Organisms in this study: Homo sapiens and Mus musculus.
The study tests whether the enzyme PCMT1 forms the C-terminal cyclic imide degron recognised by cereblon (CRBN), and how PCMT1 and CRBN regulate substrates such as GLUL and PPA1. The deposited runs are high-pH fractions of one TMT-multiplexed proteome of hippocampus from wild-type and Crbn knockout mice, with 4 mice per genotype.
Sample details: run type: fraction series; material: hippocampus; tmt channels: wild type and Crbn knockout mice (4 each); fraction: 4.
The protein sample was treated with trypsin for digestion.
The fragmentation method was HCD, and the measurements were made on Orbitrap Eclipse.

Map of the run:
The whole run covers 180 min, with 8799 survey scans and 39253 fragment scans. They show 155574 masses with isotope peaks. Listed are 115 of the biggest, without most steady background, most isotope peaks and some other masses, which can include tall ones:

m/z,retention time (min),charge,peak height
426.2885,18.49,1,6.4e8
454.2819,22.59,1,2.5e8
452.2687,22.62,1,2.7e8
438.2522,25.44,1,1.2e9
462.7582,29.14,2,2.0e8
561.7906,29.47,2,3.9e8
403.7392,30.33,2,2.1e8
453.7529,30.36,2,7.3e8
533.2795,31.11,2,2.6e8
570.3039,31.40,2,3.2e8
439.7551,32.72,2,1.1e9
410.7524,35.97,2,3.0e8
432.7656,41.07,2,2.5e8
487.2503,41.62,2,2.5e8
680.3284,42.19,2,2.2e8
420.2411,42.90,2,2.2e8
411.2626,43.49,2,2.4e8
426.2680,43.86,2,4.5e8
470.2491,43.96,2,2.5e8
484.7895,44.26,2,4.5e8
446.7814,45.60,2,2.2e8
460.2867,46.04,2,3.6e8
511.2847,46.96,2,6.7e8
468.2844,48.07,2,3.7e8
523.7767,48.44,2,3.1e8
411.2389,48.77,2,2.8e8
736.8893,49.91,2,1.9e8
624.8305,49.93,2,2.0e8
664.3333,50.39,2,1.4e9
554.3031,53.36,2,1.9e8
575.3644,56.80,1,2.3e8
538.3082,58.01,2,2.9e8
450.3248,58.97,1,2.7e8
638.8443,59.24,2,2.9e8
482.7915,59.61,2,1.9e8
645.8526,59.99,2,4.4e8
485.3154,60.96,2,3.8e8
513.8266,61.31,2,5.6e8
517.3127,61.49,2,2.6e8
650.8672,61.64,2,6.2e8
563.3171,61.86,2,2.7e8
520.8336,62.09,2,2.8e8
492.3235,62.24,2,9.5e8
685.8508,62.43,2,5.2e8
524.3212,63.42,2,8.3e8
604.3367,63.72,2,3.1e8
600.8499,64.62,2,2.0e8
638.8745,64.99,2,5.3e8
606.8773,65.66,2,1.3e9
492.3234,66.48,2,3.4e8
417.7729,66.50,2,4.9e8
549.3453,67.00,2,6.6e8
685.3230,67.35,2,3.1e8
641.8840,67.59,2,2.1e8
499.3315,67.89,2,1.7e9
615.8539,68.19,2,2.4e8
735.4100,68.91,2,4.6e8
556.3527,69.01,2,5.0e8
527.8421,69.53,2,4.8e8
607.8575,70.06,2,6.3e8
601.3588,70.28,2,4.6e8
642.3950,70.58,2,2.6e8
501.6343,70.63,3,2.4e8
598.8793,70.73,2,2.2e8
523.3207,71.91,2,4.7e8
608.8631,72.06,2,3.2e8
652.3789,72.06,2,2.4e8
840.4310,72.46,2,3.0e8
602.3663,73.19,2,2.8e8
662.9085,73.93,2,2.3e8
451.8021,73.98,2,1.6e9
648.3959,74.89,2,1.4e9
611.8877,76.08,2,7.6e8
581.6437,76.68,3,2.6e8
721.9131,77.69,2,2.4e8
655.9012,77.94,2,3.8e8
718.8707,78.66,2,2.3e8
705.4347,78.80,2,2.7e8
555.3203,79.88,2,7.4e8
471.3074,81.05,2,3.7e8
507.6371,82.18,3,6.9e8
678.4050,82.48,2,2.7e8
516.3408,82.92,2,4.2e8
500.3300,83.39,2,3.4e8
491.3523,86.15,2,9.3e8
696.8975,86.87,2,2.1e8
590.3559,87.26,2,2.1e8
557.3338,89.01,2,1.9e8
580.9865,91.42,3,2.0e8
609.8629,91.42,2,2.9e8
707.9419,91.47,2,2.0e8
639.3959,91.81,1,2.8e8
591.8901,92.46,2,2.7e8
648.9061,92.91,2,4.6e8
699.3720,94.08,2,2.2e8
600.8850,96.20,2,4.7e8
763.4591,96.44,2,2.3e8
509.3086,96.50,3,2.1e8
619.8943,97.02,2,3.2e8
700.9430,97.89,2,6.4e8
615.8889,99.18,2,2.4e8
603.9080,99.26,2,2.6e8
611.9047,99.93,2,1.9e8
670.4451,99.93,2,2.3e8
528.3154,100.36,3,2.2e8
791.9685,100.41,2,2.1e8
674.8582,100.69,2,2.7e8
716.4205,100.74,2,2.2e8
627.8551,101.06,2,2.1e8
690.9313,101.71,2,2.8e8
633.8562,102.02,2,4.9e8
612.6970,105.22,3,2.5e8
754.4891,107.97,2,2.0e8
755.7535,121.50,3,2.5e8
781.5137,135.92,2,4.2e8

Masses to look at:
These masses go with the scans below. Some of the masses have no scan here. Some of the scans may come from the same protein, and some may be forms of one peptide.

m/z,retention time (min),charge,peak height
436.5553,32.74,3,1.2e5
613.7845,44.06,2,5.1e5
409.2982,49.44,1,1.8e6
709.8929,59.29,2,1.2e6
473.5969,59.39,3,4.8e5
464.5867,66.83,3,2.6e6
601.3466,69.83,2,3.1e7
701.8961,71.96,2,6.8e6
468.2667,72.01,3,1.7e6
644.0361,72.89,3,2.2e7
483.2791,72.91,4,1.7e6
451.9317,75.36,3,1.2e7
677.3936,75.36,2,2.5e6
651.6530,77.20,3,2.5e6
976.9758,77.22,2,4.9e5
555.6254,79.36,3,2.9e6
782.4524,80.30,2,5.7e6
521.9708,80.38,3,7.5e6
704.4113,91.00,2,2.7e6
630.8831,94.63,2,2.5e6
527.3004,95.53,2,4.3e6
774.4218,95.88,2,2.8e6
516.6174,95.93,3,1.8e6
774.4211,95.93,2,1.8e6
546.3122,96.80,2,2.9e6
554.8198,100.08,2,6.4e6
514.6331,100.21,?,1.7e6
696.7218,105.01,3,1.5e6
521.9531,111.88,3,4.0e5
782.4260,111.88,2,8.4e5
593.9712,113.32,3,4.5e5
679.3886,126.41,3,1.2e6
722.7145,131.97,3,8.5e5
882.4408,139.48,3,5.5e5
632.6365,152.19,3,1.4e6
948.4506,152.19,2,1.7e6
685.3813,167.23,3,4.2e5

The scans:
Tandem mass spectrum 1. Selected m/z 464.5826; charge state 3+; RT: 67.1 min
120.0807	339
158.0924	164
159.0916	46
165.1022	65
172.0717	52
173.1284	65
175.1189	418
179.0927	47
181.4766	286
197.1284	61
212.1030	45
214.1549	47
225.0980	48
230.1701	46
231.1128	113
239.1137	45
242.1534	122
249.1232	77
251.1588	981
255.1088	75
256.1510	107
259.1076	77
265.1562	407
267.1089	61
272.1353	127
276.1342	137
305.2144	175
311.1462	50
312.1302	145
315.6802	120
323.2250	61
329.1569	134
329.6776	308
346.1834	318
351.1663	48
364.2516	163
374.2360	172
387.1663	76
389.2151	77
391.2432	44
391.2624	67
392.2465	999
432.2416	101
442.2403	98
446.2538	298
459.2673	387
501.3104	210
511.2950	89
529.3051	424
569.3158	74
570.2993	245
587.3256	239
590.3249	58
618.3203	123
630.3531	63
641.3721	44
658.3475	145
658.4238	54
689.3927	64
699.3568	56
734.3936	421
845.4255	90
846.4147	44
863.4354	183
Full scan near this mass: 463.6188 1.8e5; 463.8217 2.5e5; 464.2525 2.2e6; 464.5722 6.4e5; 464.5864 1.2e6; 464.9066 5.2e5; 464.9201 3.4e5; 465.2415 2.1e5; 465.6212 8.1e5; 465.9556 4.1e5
Ranking: {"(tmtpro)-SHEFQLGNR": "very high, 99%"}
Ions assigned: 392.2465 (b1+), 529.3051 (b2+), 734.3936 (y6+), 175.1189 (y1+), 265.1562 (b2++), 459.2673 (y4+), 120.0807 (immonium F), 346.1834 (y3+), 329.6776 (b3++), 570.2993 (y5-NH3+), 587.3256 (y5+), 501.3104 (a2+), 863.4354 (y7+), 305.2144 (cleaved tag), 158.0924 (y1-NH3+), 364.2516 (a1+), 658.3475 (b3+), 276.1342 (internal-FQ), 329.1569 (y3-NH3+), 272.1353 (y2-NH3+), 256.1510 (b2-H2O++), 442.2403 (y4-NH3+), 845.4255 (y7-H2O+), 511.2950 (b2-H2O+), 389.2151 (internal-FQL), 630.3531 (a3+), 267.1089 (internal-HE), 172.0717 (internal-GN), 239.1137 (internal-HE-CO), 846.4147 (y7-NH3+)

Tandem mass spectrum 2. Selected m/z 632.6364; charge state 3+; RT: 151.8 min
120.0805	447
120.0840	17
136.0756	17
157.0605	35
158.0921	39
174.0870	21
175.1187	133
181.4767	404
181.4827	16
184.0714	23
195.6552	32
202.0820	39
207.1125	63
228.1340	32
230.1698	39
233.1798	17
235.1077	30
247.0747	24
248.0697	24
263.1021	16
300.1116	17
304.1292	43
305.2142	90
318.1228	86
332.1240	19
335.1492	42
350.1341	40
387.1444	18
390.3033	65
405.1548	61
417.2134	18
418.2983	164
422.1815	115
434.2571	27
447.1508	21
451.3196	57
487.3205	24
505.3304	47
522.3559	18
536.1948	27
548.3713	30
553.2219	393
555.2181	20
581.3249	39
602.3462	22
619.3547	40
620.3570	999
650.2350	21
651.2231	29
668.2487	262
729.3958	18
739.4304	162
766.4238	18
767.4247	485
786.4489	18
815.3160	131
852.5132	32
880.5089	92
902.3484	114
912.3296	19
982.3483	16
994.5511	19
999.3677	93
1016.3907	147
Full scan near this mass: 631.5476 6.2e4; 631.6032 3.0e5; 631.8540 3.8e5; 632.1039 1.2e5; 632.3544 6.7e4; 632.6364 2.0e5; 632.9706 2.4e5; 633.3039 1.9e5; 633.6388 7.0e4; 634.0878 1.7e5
Ranking: {"(tmtpro)-ISDFLNSFDMSC(cam)R": "very high, 99%"}
Ions assigned: 620.3570 (b3+), 767.4247 (b4+), 120.0805 (immonium F), 553.2219 (y4+), 668.2487 (y5+), 418.2983 (b1+), 739.4304 (a4+), 1016.3907 (y8+), 175.1187 (y1+), 815.3160 (y6+), 422.1815 (y3+), 902.3484 (y7+), 999.3677 (y8-NH3+), 880.5089 (b5+), 305.2142 (cleaved tag), 318.1228 (y2-NH3+), 390.3033 (a1+), 207.1125 (internal-SF-CO), 405.1548 (y3-NH3+), 505.3304 (b2+), 335.1492 (y2+), 350.1341 (internal-SDF), 158.0921 (y1-NH3+), 202.0820 (internal-NS), 228.1340 (internal-LN), 852.5132 (a5+), 235.1077 (internal-SF), 651.2231 (y5-NH3+), 536.1948 (y4-NH3+), 247.0747 (internal-DM), 248.0697 (internal-SC(cam)), 487.3205 (b2-H2O+), 184.0714 (internal-NS-H2O), 602.3462 (b3-H2O+), 650.2350 (y5-H2O+), 174.0870 (internal-NS-CO), 332.1240 (internal-SDF-H2O), 994.5511 (b6+), 263.1021 (internal-DF)

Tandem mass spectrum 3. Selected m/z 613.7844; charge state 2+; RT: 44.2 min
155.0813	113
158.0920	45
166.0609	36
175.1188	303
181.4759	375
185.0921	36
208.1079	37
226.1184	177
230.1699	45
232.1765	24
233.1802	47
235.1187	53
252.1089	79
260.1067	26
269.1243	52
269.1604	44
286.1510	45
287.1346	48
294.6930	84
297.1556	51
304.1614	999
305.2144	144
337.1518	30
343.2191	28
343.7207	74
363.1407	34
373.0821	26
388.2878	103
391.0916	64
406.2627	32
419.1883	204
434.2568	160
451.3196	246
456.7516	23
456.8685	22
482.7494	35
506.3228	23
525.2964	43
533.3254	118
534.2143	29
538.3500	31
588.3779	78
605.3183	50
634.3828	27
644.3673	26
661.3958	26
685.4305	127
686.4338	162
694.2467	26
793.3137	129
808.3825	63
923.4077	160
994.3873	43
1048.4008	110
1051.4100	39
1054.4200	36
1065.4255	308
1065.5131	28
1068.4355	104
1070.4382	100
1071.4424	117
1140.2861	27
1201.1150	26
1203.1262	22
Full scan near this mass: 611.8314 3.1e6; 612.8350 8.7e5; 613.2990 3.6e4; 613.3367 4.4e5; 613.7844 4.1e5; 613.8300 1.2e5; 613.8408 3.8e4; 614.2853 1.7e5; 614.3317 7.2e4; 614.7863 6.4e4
Ranking: {"(tmtpro)-EVC(cam)DDER": "very high, 99%"}
Ions assigned: 304.1614 (y2+), 175.1188 (y1+), 419.1883 (y3+), 434.2568 (b1+), 923.4077 (b5+), 305.2144 (cleaved tag), 793.3137 (y6+), 533.3254 (b2+), 391.0916 (internal-C(cam)DD), 808.3825 (b4+), 287.1346 (y2-NH3+), 158.0920 (y1-NH3+), 286.1510 (y2-H2O+), 406.2627 (a1+), 534.2143 (y4+), 694.2467 (y5+)

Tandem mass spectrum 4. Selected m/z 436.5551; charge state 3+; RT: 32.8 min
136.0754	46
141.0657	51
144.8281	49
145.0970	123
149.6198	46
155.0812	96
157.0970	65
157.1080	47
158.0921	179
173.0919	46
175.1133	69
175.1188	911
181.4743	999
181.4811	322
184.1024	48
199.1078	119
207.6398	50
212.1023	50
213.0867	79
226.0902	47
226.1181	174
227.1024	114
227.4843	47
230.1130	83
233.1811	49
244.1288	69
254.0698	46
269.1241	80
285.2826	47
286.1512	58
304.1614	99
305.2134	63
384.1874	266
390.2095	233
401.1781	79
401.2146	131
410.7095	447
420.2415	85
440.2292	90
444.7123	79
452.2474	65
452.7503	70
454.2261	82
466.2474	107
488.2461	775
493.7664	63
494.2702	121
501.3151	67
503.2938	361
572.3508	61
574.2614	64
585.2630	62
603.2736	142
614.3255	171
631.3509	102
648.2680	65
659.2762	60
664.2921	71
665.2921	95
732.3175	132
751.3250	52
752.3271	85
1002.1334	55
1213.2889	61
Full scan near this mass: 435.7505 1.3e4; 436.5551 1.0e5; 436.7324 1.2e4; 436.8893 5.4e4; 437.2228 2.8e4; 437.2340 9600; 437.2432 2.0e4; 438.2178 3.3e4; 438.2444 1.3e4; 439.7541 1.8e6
Ranking: {"(tmtpro)-DREDSPER": "very high, 99%"}
Ions assigned: 175.1188 (y1+), 488.2461 (y4+), 410.7095 (b4++), 384.1874 (y3-NH3+), 158.0921 (y1-NH3+), 603.2736 (y5+), 732.3175 (y6+), 401.2146 (y3+), 304.1614 (y2+), 420.2415 (b1+), 454.2261 (b5++), 444.7123 (y7++), 401.1781 (internal-RED), 305.2134 (cleaved tag), 585.2630 (y5-H2O+), 286.1512 (y2-H2O+), 157.1080 (y1-H2O+)

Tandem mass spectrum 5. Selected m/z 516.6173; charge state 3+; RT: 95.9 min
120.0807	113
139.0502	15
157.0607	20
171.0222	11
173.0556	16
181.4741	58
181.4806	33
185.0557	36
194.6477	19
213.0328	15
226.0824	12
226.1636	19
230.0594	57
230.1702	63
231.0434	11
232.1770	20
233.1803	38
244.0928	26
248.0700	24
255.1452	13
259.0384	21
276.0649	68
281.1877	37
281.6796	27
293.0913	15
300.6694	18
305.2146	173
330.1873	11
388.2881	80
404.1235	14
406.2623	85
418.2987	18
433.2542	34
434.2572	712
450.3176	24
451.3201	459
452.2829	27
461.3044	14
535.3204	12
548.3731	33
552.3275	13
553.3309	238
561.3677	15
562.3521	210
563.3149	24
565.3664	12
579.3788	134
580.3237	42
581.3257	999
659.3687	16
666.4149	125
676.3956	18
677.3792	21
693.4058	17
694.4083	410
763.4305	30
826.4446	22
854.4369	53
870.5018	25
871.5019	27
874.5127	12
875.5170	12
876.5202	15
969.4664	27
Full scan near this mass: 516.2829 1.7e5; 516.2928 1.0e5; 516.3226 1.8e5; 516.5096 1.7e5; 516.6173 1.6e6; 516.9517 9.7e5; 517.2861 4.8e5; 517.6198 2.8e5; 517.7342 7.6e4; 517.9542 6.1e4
Ranking: {"(tmtpro)-EFLC(cam)DQK(tmtpro)": "very high, 99%"}
Ions assigned: 581.3257 (b2+), 434.2572 (b1+), 451.3201 (y1+), 694.4083 (b3+), 553.3309 (a2+), 562.3521 (y2-NH3+), 305.2146 (cleaved tag), 579.3788 (y2+), 666.4149 (a3+), 120.0807 (immonium F), 406.2623 (a1+), 276.0649 (internal-C(cam)D), 854.4369 (b4+), 281.6796 (y2-NH3++), 969.4664 (b5+), 244.0928 (internal-DQ), 563.3149 (b2-H2O+), 248.0700 (internal-C(cam)D-CO), 826.4446 (a4+), 677.3792 (y3-NH3+), 226.1636 (y1++), 676.3956 (b3-H2O+), 561.3677 (y2-H2O+), 404.1235 (internal-C(cam)DQ)

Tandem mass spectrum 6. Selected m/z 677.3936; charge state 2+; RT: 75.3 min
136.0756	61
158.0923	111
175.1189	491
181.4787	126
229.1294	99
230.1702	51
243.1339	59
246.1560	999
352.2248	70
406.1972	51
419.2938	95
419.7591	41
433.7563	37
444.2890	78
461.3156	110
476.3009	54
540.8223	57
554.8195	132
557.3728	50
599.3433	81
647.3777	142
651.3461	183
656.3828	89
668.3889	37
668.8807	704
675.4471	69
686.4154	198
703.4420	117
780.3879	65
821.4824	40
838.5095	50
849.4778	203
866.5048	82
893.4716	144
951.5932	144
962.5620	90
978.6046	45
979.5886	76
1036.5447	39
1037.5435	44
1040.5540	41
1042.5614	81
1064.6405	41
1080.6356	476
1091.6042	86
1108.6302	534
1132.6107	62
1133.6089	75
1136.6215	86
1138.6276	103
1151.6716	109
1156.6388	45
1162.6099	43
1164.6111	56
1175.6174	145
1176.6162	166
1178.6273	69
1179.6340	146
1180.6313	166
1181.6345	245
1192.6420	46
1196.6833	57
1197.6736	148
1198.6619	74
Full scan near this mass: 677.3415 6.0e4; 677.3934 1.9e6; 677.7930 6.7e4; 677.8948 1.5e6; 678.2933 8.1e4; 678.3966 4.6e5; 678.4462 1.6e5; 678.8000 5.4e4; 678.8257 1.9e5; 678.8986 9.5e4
Ranking: {"(tmtpro)-RIEYIEAR": "very high, 99%"}
Ions assigned: 246.1560 (y2+), 668.8807 (parent-NH3++), 1108.6302 (b6+), 175.1189 (y1+), 1080.6356 (a6+), 849.4778 (b4-NH3+), 686.4154 (b3-NH3+), 651.3461 (y5+), 951.5932 (a5+), 893.4716 (y7+), 554.8195 (b6++), 703.4420 (b3+), 158.0923 (y1-NH3+), 461.3156 (b1+), 229.1294 (y2-NH3+), 962.5620 (b5-NH3+), 1091.6042 (b6-NH3+), 866.5048 (b4+), 979.5886 (b5+), 675.4471 (a3+), 780.3879 (y6+), 136.0756 (immonium Y), 243.1339 (internal-IE), 406.1972 (internal-IEY), 838.5095 (a4+), 557.3728 (b2-NH3+), 433.7563 (b4++), 668.3889 (parent-H2O++)

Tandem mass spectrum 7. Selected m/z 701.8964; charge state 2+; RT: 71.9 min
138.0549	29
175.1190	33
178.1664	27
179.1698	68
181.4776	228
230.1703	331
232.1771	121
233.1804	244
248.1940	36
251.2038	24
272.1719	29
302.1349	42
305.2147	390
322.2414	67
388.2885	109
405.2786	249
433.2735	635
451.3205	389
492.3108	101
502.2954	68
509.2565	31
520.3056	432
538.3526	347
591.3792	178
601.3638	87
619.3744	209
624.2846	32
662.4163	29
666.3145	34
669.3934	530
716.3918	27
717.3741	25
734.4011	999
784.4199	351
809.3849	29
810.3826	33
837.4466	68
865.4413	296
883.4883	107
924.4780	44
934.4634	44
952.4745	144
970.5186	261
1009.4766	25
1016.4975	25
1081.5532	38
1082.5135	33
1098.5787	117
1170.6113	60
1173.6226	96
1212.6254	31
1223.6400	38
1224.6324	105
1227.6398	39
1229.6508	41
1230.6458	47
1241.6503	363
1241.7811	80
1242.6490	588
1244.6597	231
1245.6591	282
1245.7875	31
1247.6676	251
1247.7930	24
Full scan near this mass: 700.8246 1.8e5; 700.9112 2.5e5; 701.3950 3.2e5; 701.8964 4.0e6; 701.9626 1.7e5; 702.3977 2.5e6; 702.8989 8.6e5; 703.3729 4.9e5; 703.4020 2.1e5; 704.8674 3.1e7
Ranking: {"(tmtpro)-QSVDMSK(tmtpro)": "very high, 99%"}
Ions assigned: 734.4011 (b4+), 433.2735 (b1+), 669.3934 (y3+), 520.3056 (b2+), 305.2147 (cleaved tag), 451.3205 (y1+), 784.4199 (y4+), 538.3526 (y2+), 865.4413 (b5+), 970.5186 (y6+), 405.2786 (a1+), 619.3744 (b3+), 591.3792 (a3+), 952.4745 (b6+), 883.4883 (y5+), 492.3108 (a2+), 601.3638 (b3-H2O+), 502.2954 (b2-H2O+), 837.4466 (a5+), 934.4634 (b6-H2O+), 924.4780 (a6+), 302.1349 (internal-SVD), 716.3918 (b4-H2O+), 717.3741 (b4-NH3+)

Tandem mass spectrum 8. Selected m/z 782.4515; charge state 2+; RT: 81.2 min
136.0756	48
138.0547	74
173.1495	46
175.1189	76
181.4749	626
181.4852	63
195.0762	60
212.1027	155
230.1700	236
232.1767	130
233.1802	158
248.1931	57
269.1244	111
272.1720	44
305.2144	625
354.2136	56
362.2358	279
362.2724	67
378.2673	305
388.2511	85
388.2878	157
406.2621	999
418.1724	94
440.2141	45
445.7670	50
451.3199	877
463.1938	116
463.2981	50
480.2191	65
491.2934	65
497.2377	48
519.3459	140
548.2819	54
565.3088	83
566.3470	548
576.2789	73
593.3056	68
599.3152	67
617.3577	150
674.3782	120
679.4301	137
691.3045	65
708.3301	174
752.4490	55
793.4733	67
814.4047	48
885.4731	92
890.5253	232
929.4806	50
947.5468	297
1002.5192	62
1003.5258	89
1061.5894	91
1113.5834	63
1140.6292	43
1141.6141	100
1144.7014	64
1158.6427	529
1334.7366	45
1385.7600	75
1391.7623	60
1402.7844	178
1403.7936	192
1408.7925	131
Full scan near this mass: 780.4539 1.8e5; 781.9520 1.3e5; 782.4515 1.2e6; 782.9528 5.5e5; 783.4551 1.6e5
Ranking: {"(tmtpro)-TPNGPNIDK(tmtpro)": "very high, 99%"}
Ions assigned: 406.2621 (b1+), 451.3199 (y1+), 305.2144 (cleaved tag), 566.3470 (y2+), 1158.6427 (y8+), 378.2673 (a1+), 947.5468 (y6+), 890.5253 (y5+), 212.1027 (internal-PN), 617.3577 (b3+), 679.4301 (y3+), 674.3782 (b4+), 269.1244 (internal-PNG), 1141.6141 (y8-NH3+), 885.4731 (b6+), 1061.5894 (y7+), 593.3056 (internal-PNGPNI), 793.4733 (y4+), 480.2191 (internal-PNGPN), 1113.5834 (b8+), 445.7670 (y5++), 440.2141 (internal-PNID), 1140.6292 (y8-H2O+)

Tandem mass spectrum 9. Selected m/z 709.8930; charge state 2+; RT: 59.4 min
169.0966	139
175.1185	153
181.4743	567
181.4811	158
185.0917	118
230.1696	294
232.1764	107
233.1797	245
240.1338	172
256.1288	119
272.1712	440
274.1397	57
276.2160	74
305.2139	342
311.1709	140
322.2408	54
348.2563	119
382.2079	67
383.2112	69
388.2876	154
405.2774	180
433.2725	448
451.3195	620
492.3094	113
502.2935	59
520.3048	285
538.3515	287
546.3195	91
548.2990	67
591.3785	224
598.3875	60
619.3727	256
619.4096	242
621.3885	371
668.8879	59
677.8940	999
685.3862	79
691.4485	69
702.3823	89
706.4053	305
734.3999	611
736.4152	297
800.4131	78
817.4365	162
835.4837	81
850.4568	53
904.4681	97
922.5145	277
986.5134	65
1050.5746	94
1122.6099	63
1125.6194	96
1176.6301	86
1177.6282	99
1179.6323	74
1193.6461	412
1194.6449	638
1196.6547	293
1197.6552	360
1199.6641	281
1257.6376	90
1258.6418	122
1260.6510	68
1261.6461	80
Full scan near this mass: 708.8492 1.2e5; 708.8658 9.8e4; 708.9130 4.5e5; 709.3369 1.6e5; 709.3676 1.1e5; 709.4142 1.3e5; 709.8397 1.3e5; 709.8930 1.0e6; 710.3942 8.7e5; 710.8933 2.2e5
Compared with scan 7, this peptide measures about 15.99 Da heavier. Shared peaks include that scan's b1+, b2+, b3+, b4+, y1+ and y2+. Moved by the same mass: scan 7's y3+ to 685.3862, y4+ to 800.4131, y6+ to 986.5134.
Ranking: {"(tmtpro)-QSVDM(ox)SK(tmtpro)": "very high, 99%"}
Ions assigned: 677.8940 (parent-CH4SO++), 451.3195 (y1+), 734.3999 (b4+), 433.2725 (b1+), 621.3885 (y3-CH4SO+), 305.2139 (cleaved tag), 706.4053 (a4+), 736.4152 (y4-CH4SO+), 538.3515 (y2+), 520.3048 (b2+), 922.5145 (y6-CH4SO+), 619.3727 (b3+), 591.3785 (a3+), 405.2774 (a1+), 817.4365 (b5-CH4SO+), 492.3094 (a2+), 904.4681 (b6-CH4SO+), 835.4837 (y5-CH4SO+), 685.3862 (y3+), 800.4131 (y4+), 986.5134 (y6+), 502.2935 (b2-H2O+)

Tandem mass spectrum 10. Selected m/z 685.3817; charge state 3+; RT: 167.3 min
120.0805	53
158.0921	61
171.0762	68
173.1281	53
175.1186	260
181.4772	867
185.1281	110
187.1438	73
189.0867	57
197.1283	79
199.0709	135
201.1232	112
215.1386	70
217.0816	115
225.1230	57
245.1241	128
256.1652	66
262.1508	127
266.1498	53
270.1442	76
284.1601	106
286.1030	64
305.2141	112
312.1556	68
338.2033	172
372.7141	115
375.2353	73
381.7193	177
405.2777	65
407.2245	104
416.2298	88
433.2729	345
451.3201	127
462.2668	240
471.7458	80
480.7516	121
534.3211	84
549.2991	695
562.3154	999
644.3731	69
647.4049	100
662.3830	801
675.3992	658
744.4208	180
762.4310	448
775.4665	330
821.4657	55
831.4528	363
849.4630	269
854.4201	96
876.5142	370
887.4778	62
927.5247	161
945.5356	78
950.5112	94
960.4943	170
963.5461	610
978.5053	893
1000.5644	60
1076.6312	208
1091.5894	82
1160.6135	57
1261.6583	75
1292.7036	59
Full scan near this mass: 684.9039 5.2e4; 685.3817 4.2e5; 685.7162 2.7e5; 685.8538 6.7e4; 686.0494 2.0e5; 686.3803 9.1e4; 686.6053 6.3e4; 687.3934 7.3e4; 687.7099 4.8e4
Ranking: {"(tmtpro)-QELSSELSTLLSSLSR": "very high, 99%"}
Ions assigned: 562.3154 (b2+), 978.5053 (b6+), 662.3830 (y6+), 549.2991 (y5+), 675.3992 (b3+), 963.5461 (y9+), 762.4310 (b4+), 876.5142 (y8+), 831.4528 (b5-H2O+), 433.2729 (b1+), 775.4665 (y7+), 849.4630 (b5+), 175.1186 (y1+), 462.2668 (y4+), 1076.6312 (y10+), 744.4208 (b4-H2O+), 960.4943 (b6-H2O+), 199.0709 (internal-SE-H2O), 245.1241 (y2-NH3+), 262.1508 (y2+), 217.0816 (internal-SE), 201.1232 (internal-LS), 305.2141 (cleaved tag), 647.4049 (a3+), 950.5112 (a6+), 534.3211 (a2+), 1091.5894 (b7+), 197.1283 (internal-TL-H2O), 945.5356 (y9-H2O+), 1261.6583 (b9-H2O+), 375.2353 (y3+), 187.1438 (internal-TL-CO), 215.1386 (internal-TL), 644.3731 (y6-H2O+), 171.0762 (internal-ST-H2O), 405.2777 (a1+), 158.0921 (y1-NH3+), 1292.7036 (y12+), 1160.6135 (b8-H2O+), 189.0867 (internal-ST), 821.4657 (a5+), 173.1281 (internal-LS-CO), 266.1498 (y5-H2O++)

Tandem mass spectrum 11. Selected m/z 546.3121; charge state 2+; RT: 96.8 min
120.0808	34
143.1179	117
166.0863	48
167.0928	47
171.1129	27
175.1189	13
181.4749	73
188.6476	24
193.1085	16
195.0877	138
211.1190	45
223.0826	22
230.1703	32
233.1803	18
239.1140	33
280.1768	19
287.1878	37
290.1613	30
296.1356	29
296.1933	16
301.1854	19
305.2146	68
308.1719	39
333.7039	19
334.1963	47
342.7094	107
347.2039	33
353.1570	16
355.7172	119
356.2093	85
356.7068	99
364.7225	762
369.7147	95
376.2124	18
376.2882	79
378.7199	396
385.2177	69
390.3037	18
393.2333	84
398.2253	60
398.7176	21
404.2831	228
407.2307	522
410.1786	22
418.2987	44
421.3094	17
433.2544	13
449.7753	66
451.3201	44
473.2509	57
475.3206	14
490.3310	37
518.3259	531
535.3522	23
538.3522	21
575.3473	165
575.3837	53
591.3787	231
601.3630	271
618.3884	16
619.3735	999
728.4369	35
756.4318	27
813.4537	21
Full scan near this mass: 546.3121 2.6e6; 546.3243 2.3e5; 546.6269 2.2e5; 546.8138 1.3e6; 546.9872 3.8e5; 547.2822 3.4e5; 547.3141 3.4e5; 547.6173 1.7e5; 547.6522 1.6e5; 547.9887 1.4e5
Ranking: {"(tmtpro)-VNTHGIF": "high, 95%"}
Ions assigned: 619.3735 (b3+), 518.3259 (b2+), 407.2307 (b5++), 378.7199 (b4++), 601.3630 (b3-H2O+), 591.3787 (a3+), 404.2831 (b1+), 195.0877 (internal-HG), 143.1179 (internal-GI-CO), 369.7147 (b4-H2O++), 376.2882 (a1+), 305.2146 (cleaved tag), 398.2253 (b5-H2O++), 473.2509 (y4+), 166.0863 (y1+), 167.0928 (internal-HG-CO), 211.1190 (internal-TH-CO), 308.1719 (internal-HGI), 490.3310 (a2+), 728.4369 (a4+), 120.0808 (immonium F), 239.1140 (internal-TH), 296.1356 (internal-THG), 756.4318 (b4+), 171.1129 (internal-GI), 410.1786 (internal-NTHG), 398.7176 (b5-NH3++), 813.4537 (b5+), 353.1570 (internal-NTH)

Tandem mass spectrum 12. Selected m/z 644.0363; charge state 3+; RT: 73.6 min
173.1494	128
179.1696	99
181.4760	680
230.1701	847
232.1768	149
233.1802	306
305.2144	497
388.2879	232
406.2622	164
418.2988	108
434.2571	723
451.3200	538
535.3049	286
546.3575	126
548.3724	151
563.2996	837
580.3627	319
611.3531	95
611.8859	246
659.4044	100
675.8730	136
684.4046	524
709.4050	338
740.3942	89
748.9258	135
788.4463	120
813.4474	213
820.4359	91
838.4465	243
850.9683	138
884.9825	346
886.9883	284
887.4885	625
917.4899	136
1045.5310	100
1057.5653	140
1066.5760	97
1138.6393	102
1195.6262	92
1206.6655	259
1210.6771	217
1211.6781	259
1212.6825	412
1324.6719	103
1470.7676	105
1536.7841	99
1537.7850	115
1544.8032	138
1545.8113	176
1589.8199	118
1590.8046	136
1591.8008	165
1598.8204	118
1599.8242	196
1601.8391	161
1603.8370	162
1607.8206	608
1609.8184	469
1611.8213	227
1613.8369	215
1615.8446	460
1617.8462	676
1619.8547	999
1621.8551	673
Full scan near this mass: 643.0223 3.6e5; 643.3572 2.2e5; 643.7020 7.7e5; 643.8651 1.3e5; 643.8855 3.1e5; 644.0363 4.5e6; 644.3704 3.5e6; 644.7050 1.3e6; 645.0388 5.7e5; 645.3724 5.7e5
Ranking: {"(tmtpro)-EEPK(tmtpro)EEEK(tmtpro)": "very high, 99%"}
Ions assigned: 563.2996 (b2+), 434.2571 (b1+), 451.3200 (y1+), 684.4046 (y6++), 305.2144 (cleaved tag), 709.4050 (y3+), 580.3627 (y2+), 535.3049 (a2+), 838.4465 (y4+), 406.2622 (a1+), 675.8730 (b6++), 917.4899 (internal-PK(tmtpro)EEE), 748.9258 (y7++), 788.4463 (internal-EPK(tmtpro)E), 659.4044 (internal-EPK(tmtpro)), 611.3531 (b5++), 820.4359 (y4-H2O+), 740.3942 (b7++)

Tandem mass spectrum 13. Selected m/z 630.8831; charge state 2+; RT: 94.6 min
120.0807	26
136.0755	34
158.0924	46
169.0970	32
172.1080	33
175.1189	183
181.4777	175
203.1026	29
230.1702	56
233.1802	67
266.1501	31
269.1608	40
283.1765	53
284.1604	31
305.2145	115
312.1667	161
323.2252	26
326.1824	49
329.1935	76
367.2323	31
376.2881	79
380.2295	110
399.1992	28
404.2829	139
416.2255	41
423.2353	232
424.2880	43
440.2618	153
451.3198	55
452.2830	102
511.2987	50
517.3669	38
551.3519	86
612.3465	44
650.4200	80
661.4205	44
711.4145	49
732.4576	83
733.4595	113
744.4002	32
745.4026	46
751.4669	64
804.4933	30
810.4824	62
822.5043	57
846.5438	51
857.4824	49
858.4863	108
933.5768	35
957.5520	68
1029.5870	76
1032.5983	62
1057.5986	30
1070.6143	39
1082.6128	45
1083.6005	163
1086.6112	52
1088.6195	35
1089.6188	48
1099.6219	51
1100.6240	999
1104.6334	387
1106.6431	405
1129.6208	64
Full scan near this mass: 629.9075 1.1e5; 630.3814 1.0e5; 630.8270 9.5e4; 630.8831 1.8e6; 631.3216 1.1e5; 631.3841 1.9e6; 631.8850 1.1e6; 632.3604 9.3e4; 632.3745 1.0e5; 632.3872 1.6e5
Ranking: {"(tmtpro)-VLSGALSPGR": "very high, 99%"}
Ions assigned: 175.1189 (y1+), 312.1667 (y3-NH3+), 404.2829 (b1+), 305.2145 (cleaved tag), 732.4576 (b5+), 376.2881 (a1+), 329.1935 (y3+), 511.2987 (y5-H2O+), 857.4824 (y9+), 158.0924 (y1-NH3+), 661.4205 (b4+), 416.2255 (y4+), 517.3669 (b2+), 744.4002 (y8+), 399.1992 (y4-NH3+)
Probably co-isolated: (tmtpro)-FVVTAPPAR (2+), giving 440.2618 (y4+), 551.3519 (b2+), 612.3465 (y6+), 650.4200 (b3+), 711.4145 (y7+), 751.4669 (b4+), 810.4824 (y8+), 822.5043 (b5+)

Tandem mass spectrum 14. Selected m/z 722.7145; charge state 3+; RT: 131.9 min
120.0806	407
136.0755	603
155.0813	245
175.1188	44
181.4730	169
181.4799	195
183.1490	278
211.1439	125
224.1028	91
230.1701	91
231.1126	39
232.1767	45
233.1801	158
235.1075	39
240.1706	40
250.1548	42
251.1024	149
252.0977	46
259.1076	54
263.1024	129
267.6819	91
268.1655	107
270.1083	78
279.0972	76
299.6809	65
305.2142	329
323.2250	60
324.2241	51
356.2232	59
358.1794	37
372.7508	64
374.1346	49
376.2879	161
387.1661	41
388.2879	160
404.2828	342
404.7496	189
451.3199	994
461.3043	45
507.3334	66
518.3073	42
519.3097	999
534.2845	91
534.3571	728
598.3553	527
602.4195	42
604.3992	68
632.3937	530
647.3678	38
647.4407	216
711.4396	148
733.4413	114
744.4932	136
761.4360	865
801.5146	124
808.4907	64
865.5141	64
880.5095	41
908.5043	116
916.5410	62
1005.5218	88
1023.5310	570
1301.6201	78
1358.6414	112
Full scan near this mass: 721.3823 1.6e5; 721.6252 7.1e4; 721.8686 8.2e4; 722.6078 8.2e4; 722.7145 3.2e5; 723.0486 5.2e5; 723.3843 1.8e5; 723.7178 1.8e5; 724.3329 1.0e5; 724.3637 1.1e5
Ranking: {"(tmtpro)-VDIEFDYDGPLM(ox)K(tmtpro)": "very high, 99%"}
Ions assigned: 519.3097 (b2+), 451.3199 (y1+), 761.4360 (b4+), 534.3571 (y2-CH4SO+), 136.0755 (immonium Y), 1023.5310 (b6+), 632.3937 (b3+), 598.3553 (y2+), 120.0806 (immonium F), 404.2828 (b1+), 305.2142 (cleaved tag), 183.1490 (internal-PL-CO), 155.0813 (internal-GP), 647.4407 (y3-CH4SO+), 404.7496 (y4++), 376.2879 (a1+), 251.1024 (internal-DY-CO), 711.4396 (y3+), 744.4932 (y4-CH4SO+), 263.1024 (internal-FD), 211.1439 (internal-PL), 801.5146 (y5-CH4SO+), 908.5043 (b5+), 733.4413 (a4+), 1358.6414 (b9+), 268.1655 (internal-GPL), 267.6819 (y2-CH4SO++), 1005.5218 (b6-H2O+), 270.1083 (internal-DGP), 1301.6201 (b8+), 279.0972 (internal-DY), 604.3992 (a3+), 299.6809 (y2++), 808.4907 (y4+), 372.7508 (y4-CH4SO++), 865.5141 (y5+), 916.5410 (y6-CH4SO+), 356.2232 (y3++), 324.2241 (y3-CH4SO++), 880.5095 (a5+), 235.1075 (internal-FD-CO), 358.1794 (internal-PLM(ox))

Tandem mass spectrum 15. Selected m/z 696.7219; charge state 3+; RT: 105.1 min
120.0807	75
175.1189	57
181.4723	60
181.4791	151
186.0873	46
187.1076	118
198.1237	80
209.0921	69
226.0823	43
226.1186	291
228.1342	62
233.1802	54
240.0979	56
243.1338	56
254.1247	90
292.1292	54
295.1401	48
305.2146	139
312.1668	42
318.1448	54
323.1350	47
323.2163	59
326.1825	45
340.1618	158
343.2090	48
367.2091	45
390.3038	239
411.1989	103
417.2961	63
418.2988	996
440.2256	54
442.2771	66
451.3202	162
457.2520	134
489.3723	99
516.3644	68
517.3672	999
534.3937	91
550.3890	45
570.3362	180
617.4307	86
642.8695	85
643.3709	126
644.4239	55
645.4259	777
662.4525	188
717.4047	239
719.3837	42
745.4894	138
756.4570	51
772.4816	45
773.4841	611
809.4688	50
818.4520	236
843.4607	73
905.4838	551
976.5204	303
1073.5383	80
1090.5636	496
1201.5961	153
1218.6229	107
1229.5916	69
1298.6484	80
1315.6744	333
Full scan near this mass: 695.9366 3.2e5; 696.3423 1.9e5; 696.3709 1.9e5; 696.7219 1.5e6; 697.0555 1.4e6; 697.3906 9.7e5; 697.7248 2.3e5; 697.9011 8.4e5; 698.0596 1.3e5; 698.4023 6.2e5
Ranking: {"(tmtpro)-LVQQPQNASTFINRPA": "very high, 99%"}
Ions assigned: 517.3672 (b2+), 418.2988 (b1+), 645.4259 (b3+), 773.4841 (b4+), 905.4838 (y8+), 1090.5636 (y10+), 1315.6744 (y12+), 976.5204 (y9+), 226.1186 (internal-QP), 717.4047 (y6+), 390.3038 (a1+), 818.4520 (y7+), 570.3362 (y5+), 340.1618 (internal-PQN), 1201.5961 (y11-NH3+), 305.2146 (cleaved tag), 745.4894 (a4+), 457.2520 (y4+), 187.1076 (y2+), 1218.6229 (y11+), 411.1989 (internal-PQNA), 489.3723 (a2+), 617.4307 (a3+), 198.1237 (internal-QP-CO), 1073.5383 (y10-NH3+), 1298.6484 (y12-NH3+), 120.0807 (immonium F), 228.1342 (internal-VQ), 440.2256 (y4-NH3+), 756.4570 (b4-NH3+), 343.2090 (y3+), 186.0873 (internal-NA), 326.1825 (y3-NH3+)

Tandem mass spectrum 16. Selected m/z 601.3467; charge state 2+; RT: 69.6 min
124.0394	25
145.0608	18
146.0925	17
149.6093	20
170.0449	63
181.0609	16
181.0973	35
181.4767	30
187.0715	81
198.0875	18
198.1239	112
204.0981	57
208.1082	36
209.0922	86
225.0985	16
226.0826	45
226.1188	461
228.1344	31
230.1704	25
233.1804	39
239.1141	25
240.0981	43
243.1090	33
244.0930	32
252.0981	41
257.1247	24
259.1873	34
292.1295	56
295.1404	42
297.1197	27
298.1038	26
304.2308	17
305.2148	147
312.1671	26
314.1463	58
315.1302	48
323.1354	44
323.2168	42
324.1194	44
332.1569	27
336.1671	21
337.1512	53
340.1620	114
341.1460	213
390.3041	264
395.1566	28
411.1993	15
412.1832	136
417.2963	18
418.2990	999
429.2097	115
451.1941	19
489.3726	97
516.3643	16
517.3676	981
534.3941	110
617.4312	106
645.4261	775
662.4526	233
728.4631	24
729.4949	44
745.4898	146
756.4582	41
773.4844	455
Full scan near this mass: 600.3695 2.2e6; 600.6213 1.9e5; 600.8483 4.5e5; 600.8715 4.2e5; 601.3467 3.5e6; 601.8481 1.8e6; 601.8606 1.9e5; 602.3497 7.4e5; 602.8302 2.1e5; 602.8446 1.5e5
Against scan 15, this peptide measures about 886.47 Da lighter. The peaks in common include that scan's b1+, b2+, b3+ and b4+. Shifted by that mass: scan 15's y10+ to 204.0981 (y2+ here), y11+ to 332.1569 (y3+ here), y12+ to 429.2097 (y4+ here).
Ranking: {"(tmtpro)-LVQQPQNA": "very high, 99%"}
Ions assigned: 418.2990 (b1+), 517.3676 (b2+), 645.4261 (b3+), 226.1188 (internal-QP), 773.4844 (b4+), 390.3041 (a1+), 305.2148 (cleaved tag), 745.4898 (a4+), 412.1832 (y4-NH3+), 429.2097 (y4+), 340.1620 (internal-PQN), 198.1239 (internal-QP-CO), 617.4312 (a3+), 489.3726 (a2+), 187.0715 (y2-NH3+), 314.1463 (y3-H2O+), 204.0981 (y2+), 315.1302 (y3-NH3+), 756.4582 (b4-NH3+), 243.1090 (internal-QN), 228.1344 (internal-VQ), 332.1569 (y3+), 257.1247 (internal-QQ), 411.1993 (y4-H2O+)

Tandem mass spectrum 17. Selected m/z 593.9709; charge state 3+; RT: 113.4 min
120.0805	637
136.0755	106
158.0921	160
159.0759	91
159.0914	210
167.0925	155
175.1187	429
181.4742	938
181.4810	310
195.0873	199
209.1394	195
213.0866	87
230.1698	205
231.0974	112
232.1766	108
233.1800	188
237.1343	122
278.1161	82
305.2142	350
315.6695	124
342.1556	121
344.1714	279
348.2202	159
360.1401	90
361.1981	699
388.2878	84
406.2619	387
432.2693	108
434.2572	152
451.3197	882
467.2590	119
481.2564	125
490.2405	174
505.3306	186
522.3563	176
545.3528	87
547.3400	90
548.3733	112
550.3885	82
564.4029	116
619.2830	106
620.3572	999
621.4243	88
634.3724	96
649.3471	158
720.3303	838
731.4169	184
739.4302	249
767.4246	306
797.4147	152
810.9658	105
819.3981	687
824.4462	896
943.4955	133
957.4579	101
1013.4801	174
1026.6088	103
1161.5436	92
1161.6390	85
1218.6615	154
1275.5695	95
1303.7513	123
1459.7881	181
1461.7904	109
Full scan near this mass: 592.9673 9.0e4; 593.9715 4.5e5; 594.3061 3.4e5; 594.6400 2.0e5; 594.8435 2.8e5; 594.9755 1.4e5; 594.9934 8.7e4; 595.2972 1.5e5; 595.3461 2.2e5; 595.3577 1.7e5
Ranking: {"(tmtpro)-TVDFGHVTEEWR": "very high, 99%"}
Ions assigned: 620.3572 (b3+), 824.4462 (b5+), 720.3303 (y5+), 361.1981 (y2+), 819.3981 (y6+), 120.0805 (immonium F), 175.1187 (y1+), 406.2619 (b1+), 305.2142 (cleaved tag), 767.4246 (b4+), 344.1714 (y2-NH3+), 739.4302 (a4+), 159.0914 (immonium W), 195.0873 (internal-GH), 209.1394 (internal-HV-CO), 505.3306 (b2+), 1013.4801 (y8+), 490.2405 (y3+), 158.0921 (y1-NH3+), 167.0925 (internal-GH-CO), 943.4955 (b6-H2O+), 481.2564 (b6++), 237.1343 (internal-HV), 342.1556 (internal-FGH), 231.0974 (internal-TE), 619.2830 (y4+), 1275.5695 (y10+), 360.1401 (internal-TEE), 213.0866 (internal-TE-H2O)

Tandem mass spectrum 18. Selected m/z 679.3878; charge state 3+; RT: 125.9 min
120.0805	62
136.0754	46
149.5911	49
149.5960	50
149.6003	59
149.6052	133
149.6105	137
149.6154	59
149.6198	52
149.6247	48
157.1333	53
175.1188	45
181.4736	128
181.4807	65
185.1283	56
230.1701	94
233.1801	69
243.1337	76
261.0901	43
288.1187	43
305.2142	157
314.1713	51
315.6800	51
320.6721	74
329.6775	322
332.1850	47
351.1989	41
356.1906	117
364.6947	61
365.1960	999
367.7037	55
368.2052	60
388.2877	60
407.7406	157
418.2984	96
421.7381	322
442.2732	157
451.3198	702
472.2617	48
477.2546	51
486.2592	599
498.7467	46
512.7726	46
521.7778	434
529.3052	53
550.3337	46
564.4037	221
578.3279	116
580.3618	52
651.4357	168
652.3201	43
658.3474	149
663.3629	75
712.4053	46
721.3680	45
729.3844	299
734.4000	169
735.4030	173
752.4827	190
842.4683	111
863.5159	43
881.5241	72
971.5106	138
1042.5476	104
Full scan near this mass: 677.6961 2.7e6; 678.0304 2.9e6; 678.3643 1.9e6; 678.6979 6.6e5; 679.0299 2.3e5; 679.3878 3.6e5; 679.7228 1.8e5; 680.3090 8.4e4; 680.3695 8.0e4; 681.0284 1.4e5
Ranking: {"(tmtpro)-HSEALEALETSIK(tmtpro)": "very high, 99%"}
Ions assigned: 365.1960 (b4++), 451.3198 (y1+), 486.2592 (b6++), 521.7778 (b7++), 329.6775 (b3++), 421.7381 (b5++), 729.3844 (b4+), 564.4037 (y2+), 752.4827 (y4+), 651.4357 (y3+), 442.2732 (b1+), 305.2142 (cleaved tag), 658.3474 (b3+), 971.5106 (b6+), 356.1906 (b4-H2O++), 842.4683 (b5+), 1042.5476 (b7+), 243.1337 (internal-LE), 320.6721 (b3-H2O++), 881.5241 (y5+), 185.1283 (internal-AL), 529.3052 (b2+), 157.1333 (internal-AL-CO), 314.1713 (internal-EAL), 477.2546 (b6-H2O++), 512.7726 (b7-H2O++), 863.5159 (y5-H2O+), 288.1187 (internal-SEA)

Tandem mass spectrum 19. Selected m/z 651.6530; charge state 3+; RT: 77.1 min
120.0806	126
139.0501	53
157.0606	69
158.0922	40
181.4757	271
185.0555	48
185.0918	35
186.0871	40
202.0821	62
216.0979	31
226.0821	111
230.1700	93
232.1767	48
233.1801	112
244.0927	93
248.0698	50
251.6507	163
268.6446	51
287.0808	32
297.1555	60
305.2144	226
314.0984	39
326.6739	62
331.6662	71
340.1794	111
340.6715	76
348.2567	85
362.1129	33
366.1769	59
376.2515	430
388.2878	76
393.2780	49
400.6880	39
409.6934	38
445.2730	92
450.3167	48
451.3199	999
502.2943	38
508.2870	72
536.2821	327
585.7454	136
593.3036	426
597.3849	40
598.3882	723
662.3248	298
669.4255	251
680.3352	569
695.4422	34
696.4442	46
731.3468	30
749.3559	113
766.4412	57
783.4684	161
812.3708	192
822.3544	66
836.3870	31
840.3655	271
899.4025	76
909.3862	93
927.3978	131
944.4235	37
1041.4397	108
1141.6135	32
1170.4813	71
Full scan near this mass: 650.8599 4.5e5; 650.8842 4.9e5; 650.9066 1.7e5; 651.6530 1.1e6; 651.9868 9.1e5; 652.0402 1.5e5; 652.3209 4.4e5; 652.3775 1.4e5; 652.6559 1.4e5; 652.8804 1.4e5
Ranking: {"(tmtpro)-AC(cam)GSC(cam)SNENAFK(tmtpro)": "very high, 99%"}
Ions assigned: 451.3199 (y1+), 598.3882 (y2+), 680.3352 (b4+), 376.2515 (b1+), 593.3036 (b3+), 536.2821 (b2+), 662.3248 (b4-H2O+), 840.3655 (b5+), 669.4255 (y3+), 305.2144 (cleaved tag), 812.3708 (a5+), 783.4684 (y4+), 927.3978 (b6+), 120.0806 (immonium F), 226.0821 (internal-NE-H2O), 1041.4397 (b7+), 244.0927 (internal-NE), 909.3862 (b6-H2O+), 348.2567 (a1+), 899.4025 (a6+), 508.2870 (a2+), 1170.4813 (b8+), 822.3544 (b5-H2O+), 202.0821 (internal-SN), 766.4412 (y4-NH3+), 248.0698 (internal-SC(cam)), 158.0922 (internal-NA-CO), 186.0871 (internal-NA), 362.1129 (internal-C(cam)SN), 216.0979 (internal-NE-CO)

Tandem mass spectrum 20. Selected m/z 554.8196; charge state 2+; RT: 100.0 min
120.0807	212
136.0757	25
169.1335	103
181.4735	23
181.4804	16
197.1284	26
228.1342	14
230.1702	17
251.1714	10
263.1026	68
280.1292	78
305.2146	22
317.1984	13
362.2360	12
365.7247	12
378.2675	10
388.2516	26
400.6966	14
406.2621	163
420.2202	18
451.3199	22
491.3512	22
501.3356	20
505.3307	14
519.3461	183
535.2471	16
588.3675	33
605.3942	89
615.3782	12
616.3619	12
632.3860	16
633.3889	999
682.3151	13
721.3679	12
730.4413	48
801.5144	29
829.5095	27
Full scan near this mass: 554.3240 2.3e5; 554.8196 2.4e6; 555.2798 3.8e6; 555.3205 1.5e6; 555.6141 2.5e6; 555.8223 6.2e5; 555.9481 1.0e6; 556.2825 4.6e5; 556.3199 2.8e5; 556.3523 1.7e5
Ranking: {"(tmtpro)-TLNPVFN": "very high, 98%"}
Ions assigned: 633.3889 (b3+), 120.0807 (immonium F), 519.3461 (b2+), 406.2621 (b1+), 169.1335 (internal-PV-CO), 605.3942 (a3+), 280.1292 (y2+), 263.1026 (y2-NH3+), 730.4413 (b4+), 801.5144 (a5+), 829.5095 (b5+), 197.1284 (internal-PV), 305.2146 (cleaved tag), 491.3512 (a2+), 501.3356 (b2-H2O+), 228.1342 (internal-LN), 615.3782 (b3-H2O+), 616.3619 (b3-NH3+), 378.2675 (a1+)

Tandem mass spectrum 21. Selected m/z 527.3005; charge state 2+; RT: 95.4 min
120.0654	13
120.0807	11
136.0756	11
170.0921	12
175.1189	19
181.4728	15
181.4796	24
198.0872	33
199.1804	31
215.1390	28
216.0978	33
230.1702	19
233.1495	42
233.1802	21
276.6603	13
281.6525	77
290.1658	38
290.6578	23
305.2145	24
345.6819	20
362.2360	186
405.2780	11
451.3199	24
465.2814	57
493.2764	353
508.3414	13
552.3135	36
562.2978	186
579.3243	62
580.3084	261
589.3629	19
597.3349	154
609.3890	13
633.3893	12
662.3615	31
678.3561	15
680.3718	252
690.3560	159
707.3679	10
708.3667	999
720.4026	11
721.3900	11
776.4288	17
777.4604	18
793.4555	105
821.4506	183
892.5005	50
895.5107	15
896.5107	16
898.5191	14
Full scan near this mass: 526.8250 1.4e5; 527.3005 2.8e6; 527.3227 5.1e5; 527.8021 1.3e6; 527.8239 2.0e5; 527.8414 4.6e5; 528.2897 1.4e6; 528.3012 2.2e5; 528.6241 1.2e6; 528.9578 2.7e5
Ranking: {"(tmtpro)-GMSQLIT": "very high, 99%"}
Ions assigned: 708.3667 (b4+), 493.2764 (b2+), 580.3084 (b3+), 680.3718 (a4+), 362.2360 (b1+), 562.2978 (b3-H2O+), 821.4506 (b5+), 690.3560 (b4-H2O+), 793.4555 (a5+), 465.2814 (a2+), 233.1495 (y2+), 552.3135 (a3+), 216.0978 (internal-SQ), 198.0872 (internal-SQ-H2O), 215.1390 (y2-H2O+), 305.2145 (cleaved tag), 120.0654 (y1+)

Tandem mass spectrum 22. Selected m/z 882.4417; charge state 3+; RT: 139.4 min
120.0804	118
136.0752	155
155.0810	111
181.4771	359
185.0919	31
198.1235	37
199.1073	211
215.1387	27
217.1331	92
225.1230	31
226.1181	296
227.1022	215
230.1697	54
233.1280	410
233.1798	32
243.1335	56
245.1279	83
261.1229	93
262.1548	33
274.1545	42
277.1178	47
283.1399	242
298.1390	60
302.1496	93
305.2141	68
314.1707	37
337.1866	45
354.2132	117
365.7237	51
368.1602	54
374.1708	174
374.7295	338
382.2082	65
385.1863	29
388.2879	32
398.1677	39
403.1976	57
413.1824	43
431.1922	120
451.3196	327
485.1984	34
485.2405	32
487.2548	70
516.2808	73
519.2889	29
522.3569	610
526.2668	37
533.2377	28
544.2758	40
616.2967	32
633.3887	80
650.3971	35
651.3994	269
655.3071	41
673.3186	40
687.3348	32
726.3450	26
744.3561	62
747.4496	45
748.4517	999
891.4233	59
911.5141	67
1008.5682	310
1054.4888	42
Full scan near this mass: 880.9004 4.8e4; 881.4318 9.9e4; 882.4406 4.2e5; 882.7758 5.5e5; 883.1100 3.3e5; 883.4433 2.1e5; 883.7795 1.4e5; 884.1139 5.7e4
Ranking: {"GPFELEAFYSDPQGVPYPEAK(tmtpro)": "very high, 99%"}
Ions assigned: 748.4517 (y4+), 522.3569 (y2+), 233.1280 (internal-PY-CO), 374.7295 (y4++), 451.3196 (y1+), 1008.5682 (y6+), 226.1181 (internal-PQ), 651.3994 (y3+), 283.1399 (internal-PQG), 227.1022 (internal-PE), 199.1073 (internal-PE-CO), 374.1708 (internal-PFE), 136.0752 (immonium Y), 431.1922 (b4+), 120.0804 (immonium F), 155.0810 (b2+), 261.1229 (internal-PY), 302.1496 (b3+), 217.1331 (internal-PF-CO), 245.1279 (internal-PF), 633.3887 (y3-H2O+), 516.2808 (a5+), 487.2548 (internal-PFEL), 305.2141 (cleaved tag), 911.5141 (y5+), 382.2082 (internal-PQGV), 744.3561 (b7+), 298.1390 (internal-PEA), 891.4233 (b8+), 403.1976 (a4+), 243.1335 (internal-EL), 365.7237 (y4-H2O++), 277.1178 (internal-FE), 413.1824 (b4-H2O+), 274.1545 (a3+), 1054.4888 (b9+), 655.3071 (b6-H2O+), 544.2758 (b5+), 673.3186 (b6+), 398.1677 (internal-FYS), 314.1707 (internal-LEA), 198.1235 (internal-PQ-CO), 526.2668 (b5-H2O+), 616.2967 (internal-PFELE), 687.3348 (internal-PFELEA), 225.1230 (internal-EL-H2O), 215.1387 (internal-EL-CO), 726.3450 (b7-H2O+)

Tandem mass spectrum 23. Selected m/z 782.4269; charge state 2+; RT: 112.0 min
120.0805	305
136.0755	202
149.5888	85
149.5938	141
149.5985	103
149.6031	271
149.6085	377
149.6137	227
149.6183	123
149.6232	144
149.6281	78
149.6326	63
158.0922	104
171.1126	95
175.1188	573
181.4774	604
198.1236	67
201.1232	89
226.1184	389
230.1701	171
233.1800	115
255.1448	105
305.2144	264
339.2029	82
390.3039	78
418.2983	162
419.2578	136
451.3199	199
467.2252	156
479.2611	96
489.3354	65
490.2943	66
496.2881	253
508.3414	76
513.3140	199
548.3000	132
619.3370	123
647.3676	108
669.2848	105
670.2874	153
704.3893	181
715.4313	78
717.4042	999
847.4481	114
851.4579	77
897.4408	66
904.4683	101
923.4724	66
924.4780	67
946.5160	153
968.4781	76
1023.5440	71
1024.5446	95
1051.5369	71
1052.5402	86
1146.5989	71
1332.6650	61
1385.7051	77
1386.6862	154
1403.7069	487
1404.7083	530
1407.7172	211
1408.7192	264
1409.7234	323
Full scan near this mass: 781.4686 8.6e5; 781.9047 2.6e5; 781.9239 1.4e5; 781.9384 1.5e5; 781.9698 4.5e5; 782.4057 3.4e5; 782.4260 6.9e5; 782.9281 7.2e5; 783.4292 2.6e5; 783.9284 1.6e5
Ranking: {"(tmtpro)-NAELDGFPQLR": "very high, 99%"}
Ions assigned: 717.4042 (y6+), 175.1188 (y1+), 120.0805 (immonium F), 305.2144 (cleaved tag), 496.2881 (y4-NH3+), 513.3140 (y4+), 419.2578 (b1+), 619.3370 (b3+), 847.4481 (b5+), 158.0922 (y1-NH3+), 904.4683 (b6+), 1052.5402 (b7+ isotope), 339.2029 (internal-PQL), 1051.5369 (b7+), 1023.5440 (a7+), 490.2943 (b2+)

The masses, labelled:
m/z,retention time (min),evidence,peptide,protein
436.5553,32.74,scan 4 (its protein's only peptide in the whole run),(tmtpro)-DREDSPER,CLINT1 (rests on one peptide)
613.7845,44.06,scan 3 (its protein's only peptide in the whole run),(tmtpro)-EVC(cam)DDER,Ppp4r1 (rests on one peptide)
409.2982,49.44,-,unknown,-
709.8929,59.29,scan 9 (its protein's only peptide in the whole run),(tmtpro)-QSVDM(ox)SK(tmtpro),Fdx1 (rests on one peptide)
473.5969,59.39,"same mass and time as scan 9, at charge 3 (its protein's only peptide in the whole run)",(tmtpro)-QSVDM(ox)SK(tmtpro),Fdx1 (rests on one peptide)
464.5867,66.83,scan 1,(tmtpro)-SHEFQLGNR,Ksr2
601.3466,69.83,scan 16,(tmtpro)-LVQQPQNA,Abat
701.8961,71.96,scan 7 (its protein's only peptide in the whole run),(tmtpro)-QSVDMSK(tmtpro),Fdx1 (rests on one peptide)
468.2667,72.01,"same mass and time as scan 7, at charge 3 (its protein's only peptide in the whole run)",(tmtpro)-QSVDMSK(tmtpro),Fdx1 (rests on one peptide)
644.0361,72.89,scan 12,(tmtpro)-EEPK(tmtpro)EEEK(tmtpro),Syt1
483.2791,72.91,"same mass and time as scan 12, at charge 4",(tmtpro)-EEPK(tmtpro)EEEK(tmtpro),Syt1
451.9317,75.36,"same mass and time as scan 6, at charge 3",(tmtpro)-RIEYIEAR,Brk1
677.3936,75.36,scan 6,(tmtpro)-RIEYIEAR,Brk1
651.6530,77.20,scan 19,(tmtpro)-AC(cam)GSC(cam)SNENAFK(tmtpro),Abat
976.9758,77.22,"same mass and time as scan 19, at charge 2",(tmtpro)-AC(cam)GSC(cam)SNENAFK(tmtpro),Abat
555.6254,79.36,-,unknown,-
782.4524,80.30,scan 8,(tmtpro)-TPNGPNIDK(tmtpro),Hsph1
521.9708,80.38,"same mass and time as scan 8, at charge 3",(tmtpro)-TPNGPNIDK(tmtpro),Hsph1
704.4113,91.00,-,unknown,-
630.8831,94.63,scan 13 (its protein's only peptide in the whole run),(tmtpro)-VLSGALSPGR,Mmaa (rests on one peptide)
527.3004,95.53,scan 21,(tmtpro)-GMSQLIT,Abat
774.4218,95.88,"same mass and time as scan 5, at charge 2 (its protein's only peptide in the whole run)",(tmtpro)-EFLC(cam)DQK(tmtpro),Aif1l (rests on one peptide)
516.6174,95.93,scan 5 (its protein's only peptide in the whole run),(tmtpro)-EFLC(cam)DQK(tmtpro),Aif1l (rests on one peptide)
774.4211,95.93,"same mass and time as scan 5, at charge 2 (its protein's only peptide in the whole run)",(tmtpro)-EFLC(cam)DQK(tmtpro),Aif1l (rests on one peptide)
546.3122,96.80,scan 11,(tmtpro)-VNTHGIF,Hsph1
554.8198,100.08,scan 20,(tmtpro)-TLNPVFN,Syt1 (or a close relative)
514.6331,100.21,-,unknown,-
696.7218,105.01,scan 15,(tmtpro)-LVQQPQNASTFINRPA,Abat
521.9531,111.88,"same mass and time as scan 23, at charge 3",(tmtpro)-NAELDGFPQLR,Ksr2
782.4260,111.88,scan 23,(tmtpro)-NAELDGFPQLR,Ksr2
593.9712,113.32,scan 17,(tmtpro)-TVDFGHVTEEWR,Syt1
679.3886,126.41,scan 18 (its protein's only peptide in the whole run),(tmtpro)-HSEALEALETSIK(tmtpro),Farp1 (rests on one peptide)
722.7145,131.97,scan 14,(tmtpro)-VDIEFDYDGPLM(ox)K(tmtpro),Abat
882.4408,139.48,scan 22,GPFELEAFYSDPQGVPYPEAK(tmtpro),Hsph1
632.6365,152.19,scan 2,(tmtpro)-ISDFLNSFDMSC(cam)R,Brk1
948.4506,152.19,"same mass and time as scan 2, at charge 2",(tmtpro)-ISDFLNSFDMSC(cam)R,Brk1
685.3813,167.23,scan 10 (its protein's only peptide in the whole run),(tmtpro)-QELSSELSTLLSSLSR,Nup188 (rests on one peptide)

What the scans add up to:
- Scans 1 and 23: 2 peptides of Kinase suppressor of Ras 2 (Ksr2, Q3UVC0). These scans cover residues 83-93 and 314-322 of its 951 residues.
- Scans 2 and 6: 2 peptides of Protein BRICK1 (Brk1, Q91VR8). These scans cover residues 32-44 and 60-67 of its 75 residues.
- Scans 8, 11 and 22: 3 peptides of Heat shock protein 105 kDa (Hsph1, Q61699). These scans cover residues 438-458, 484-490 and 816-824 of its 858 residues.
- Scans 12, 17 and 20: 3 peptides of Synaptotagmin-1 (Syt1, P46096). These scans cover residues 134-141, 201-207 and 249-260 of its 421 residues. 1 of the peptides could also come from a close relative.
- Scans 14, 15, 16, 19 and 21: 5 peptides of 4-aminobutyrate aminotransferase, mitochondrial (Abat, P61922). These scans cover residues 35-47, 115-130, 154-160 and 162-173 of its 500 residues.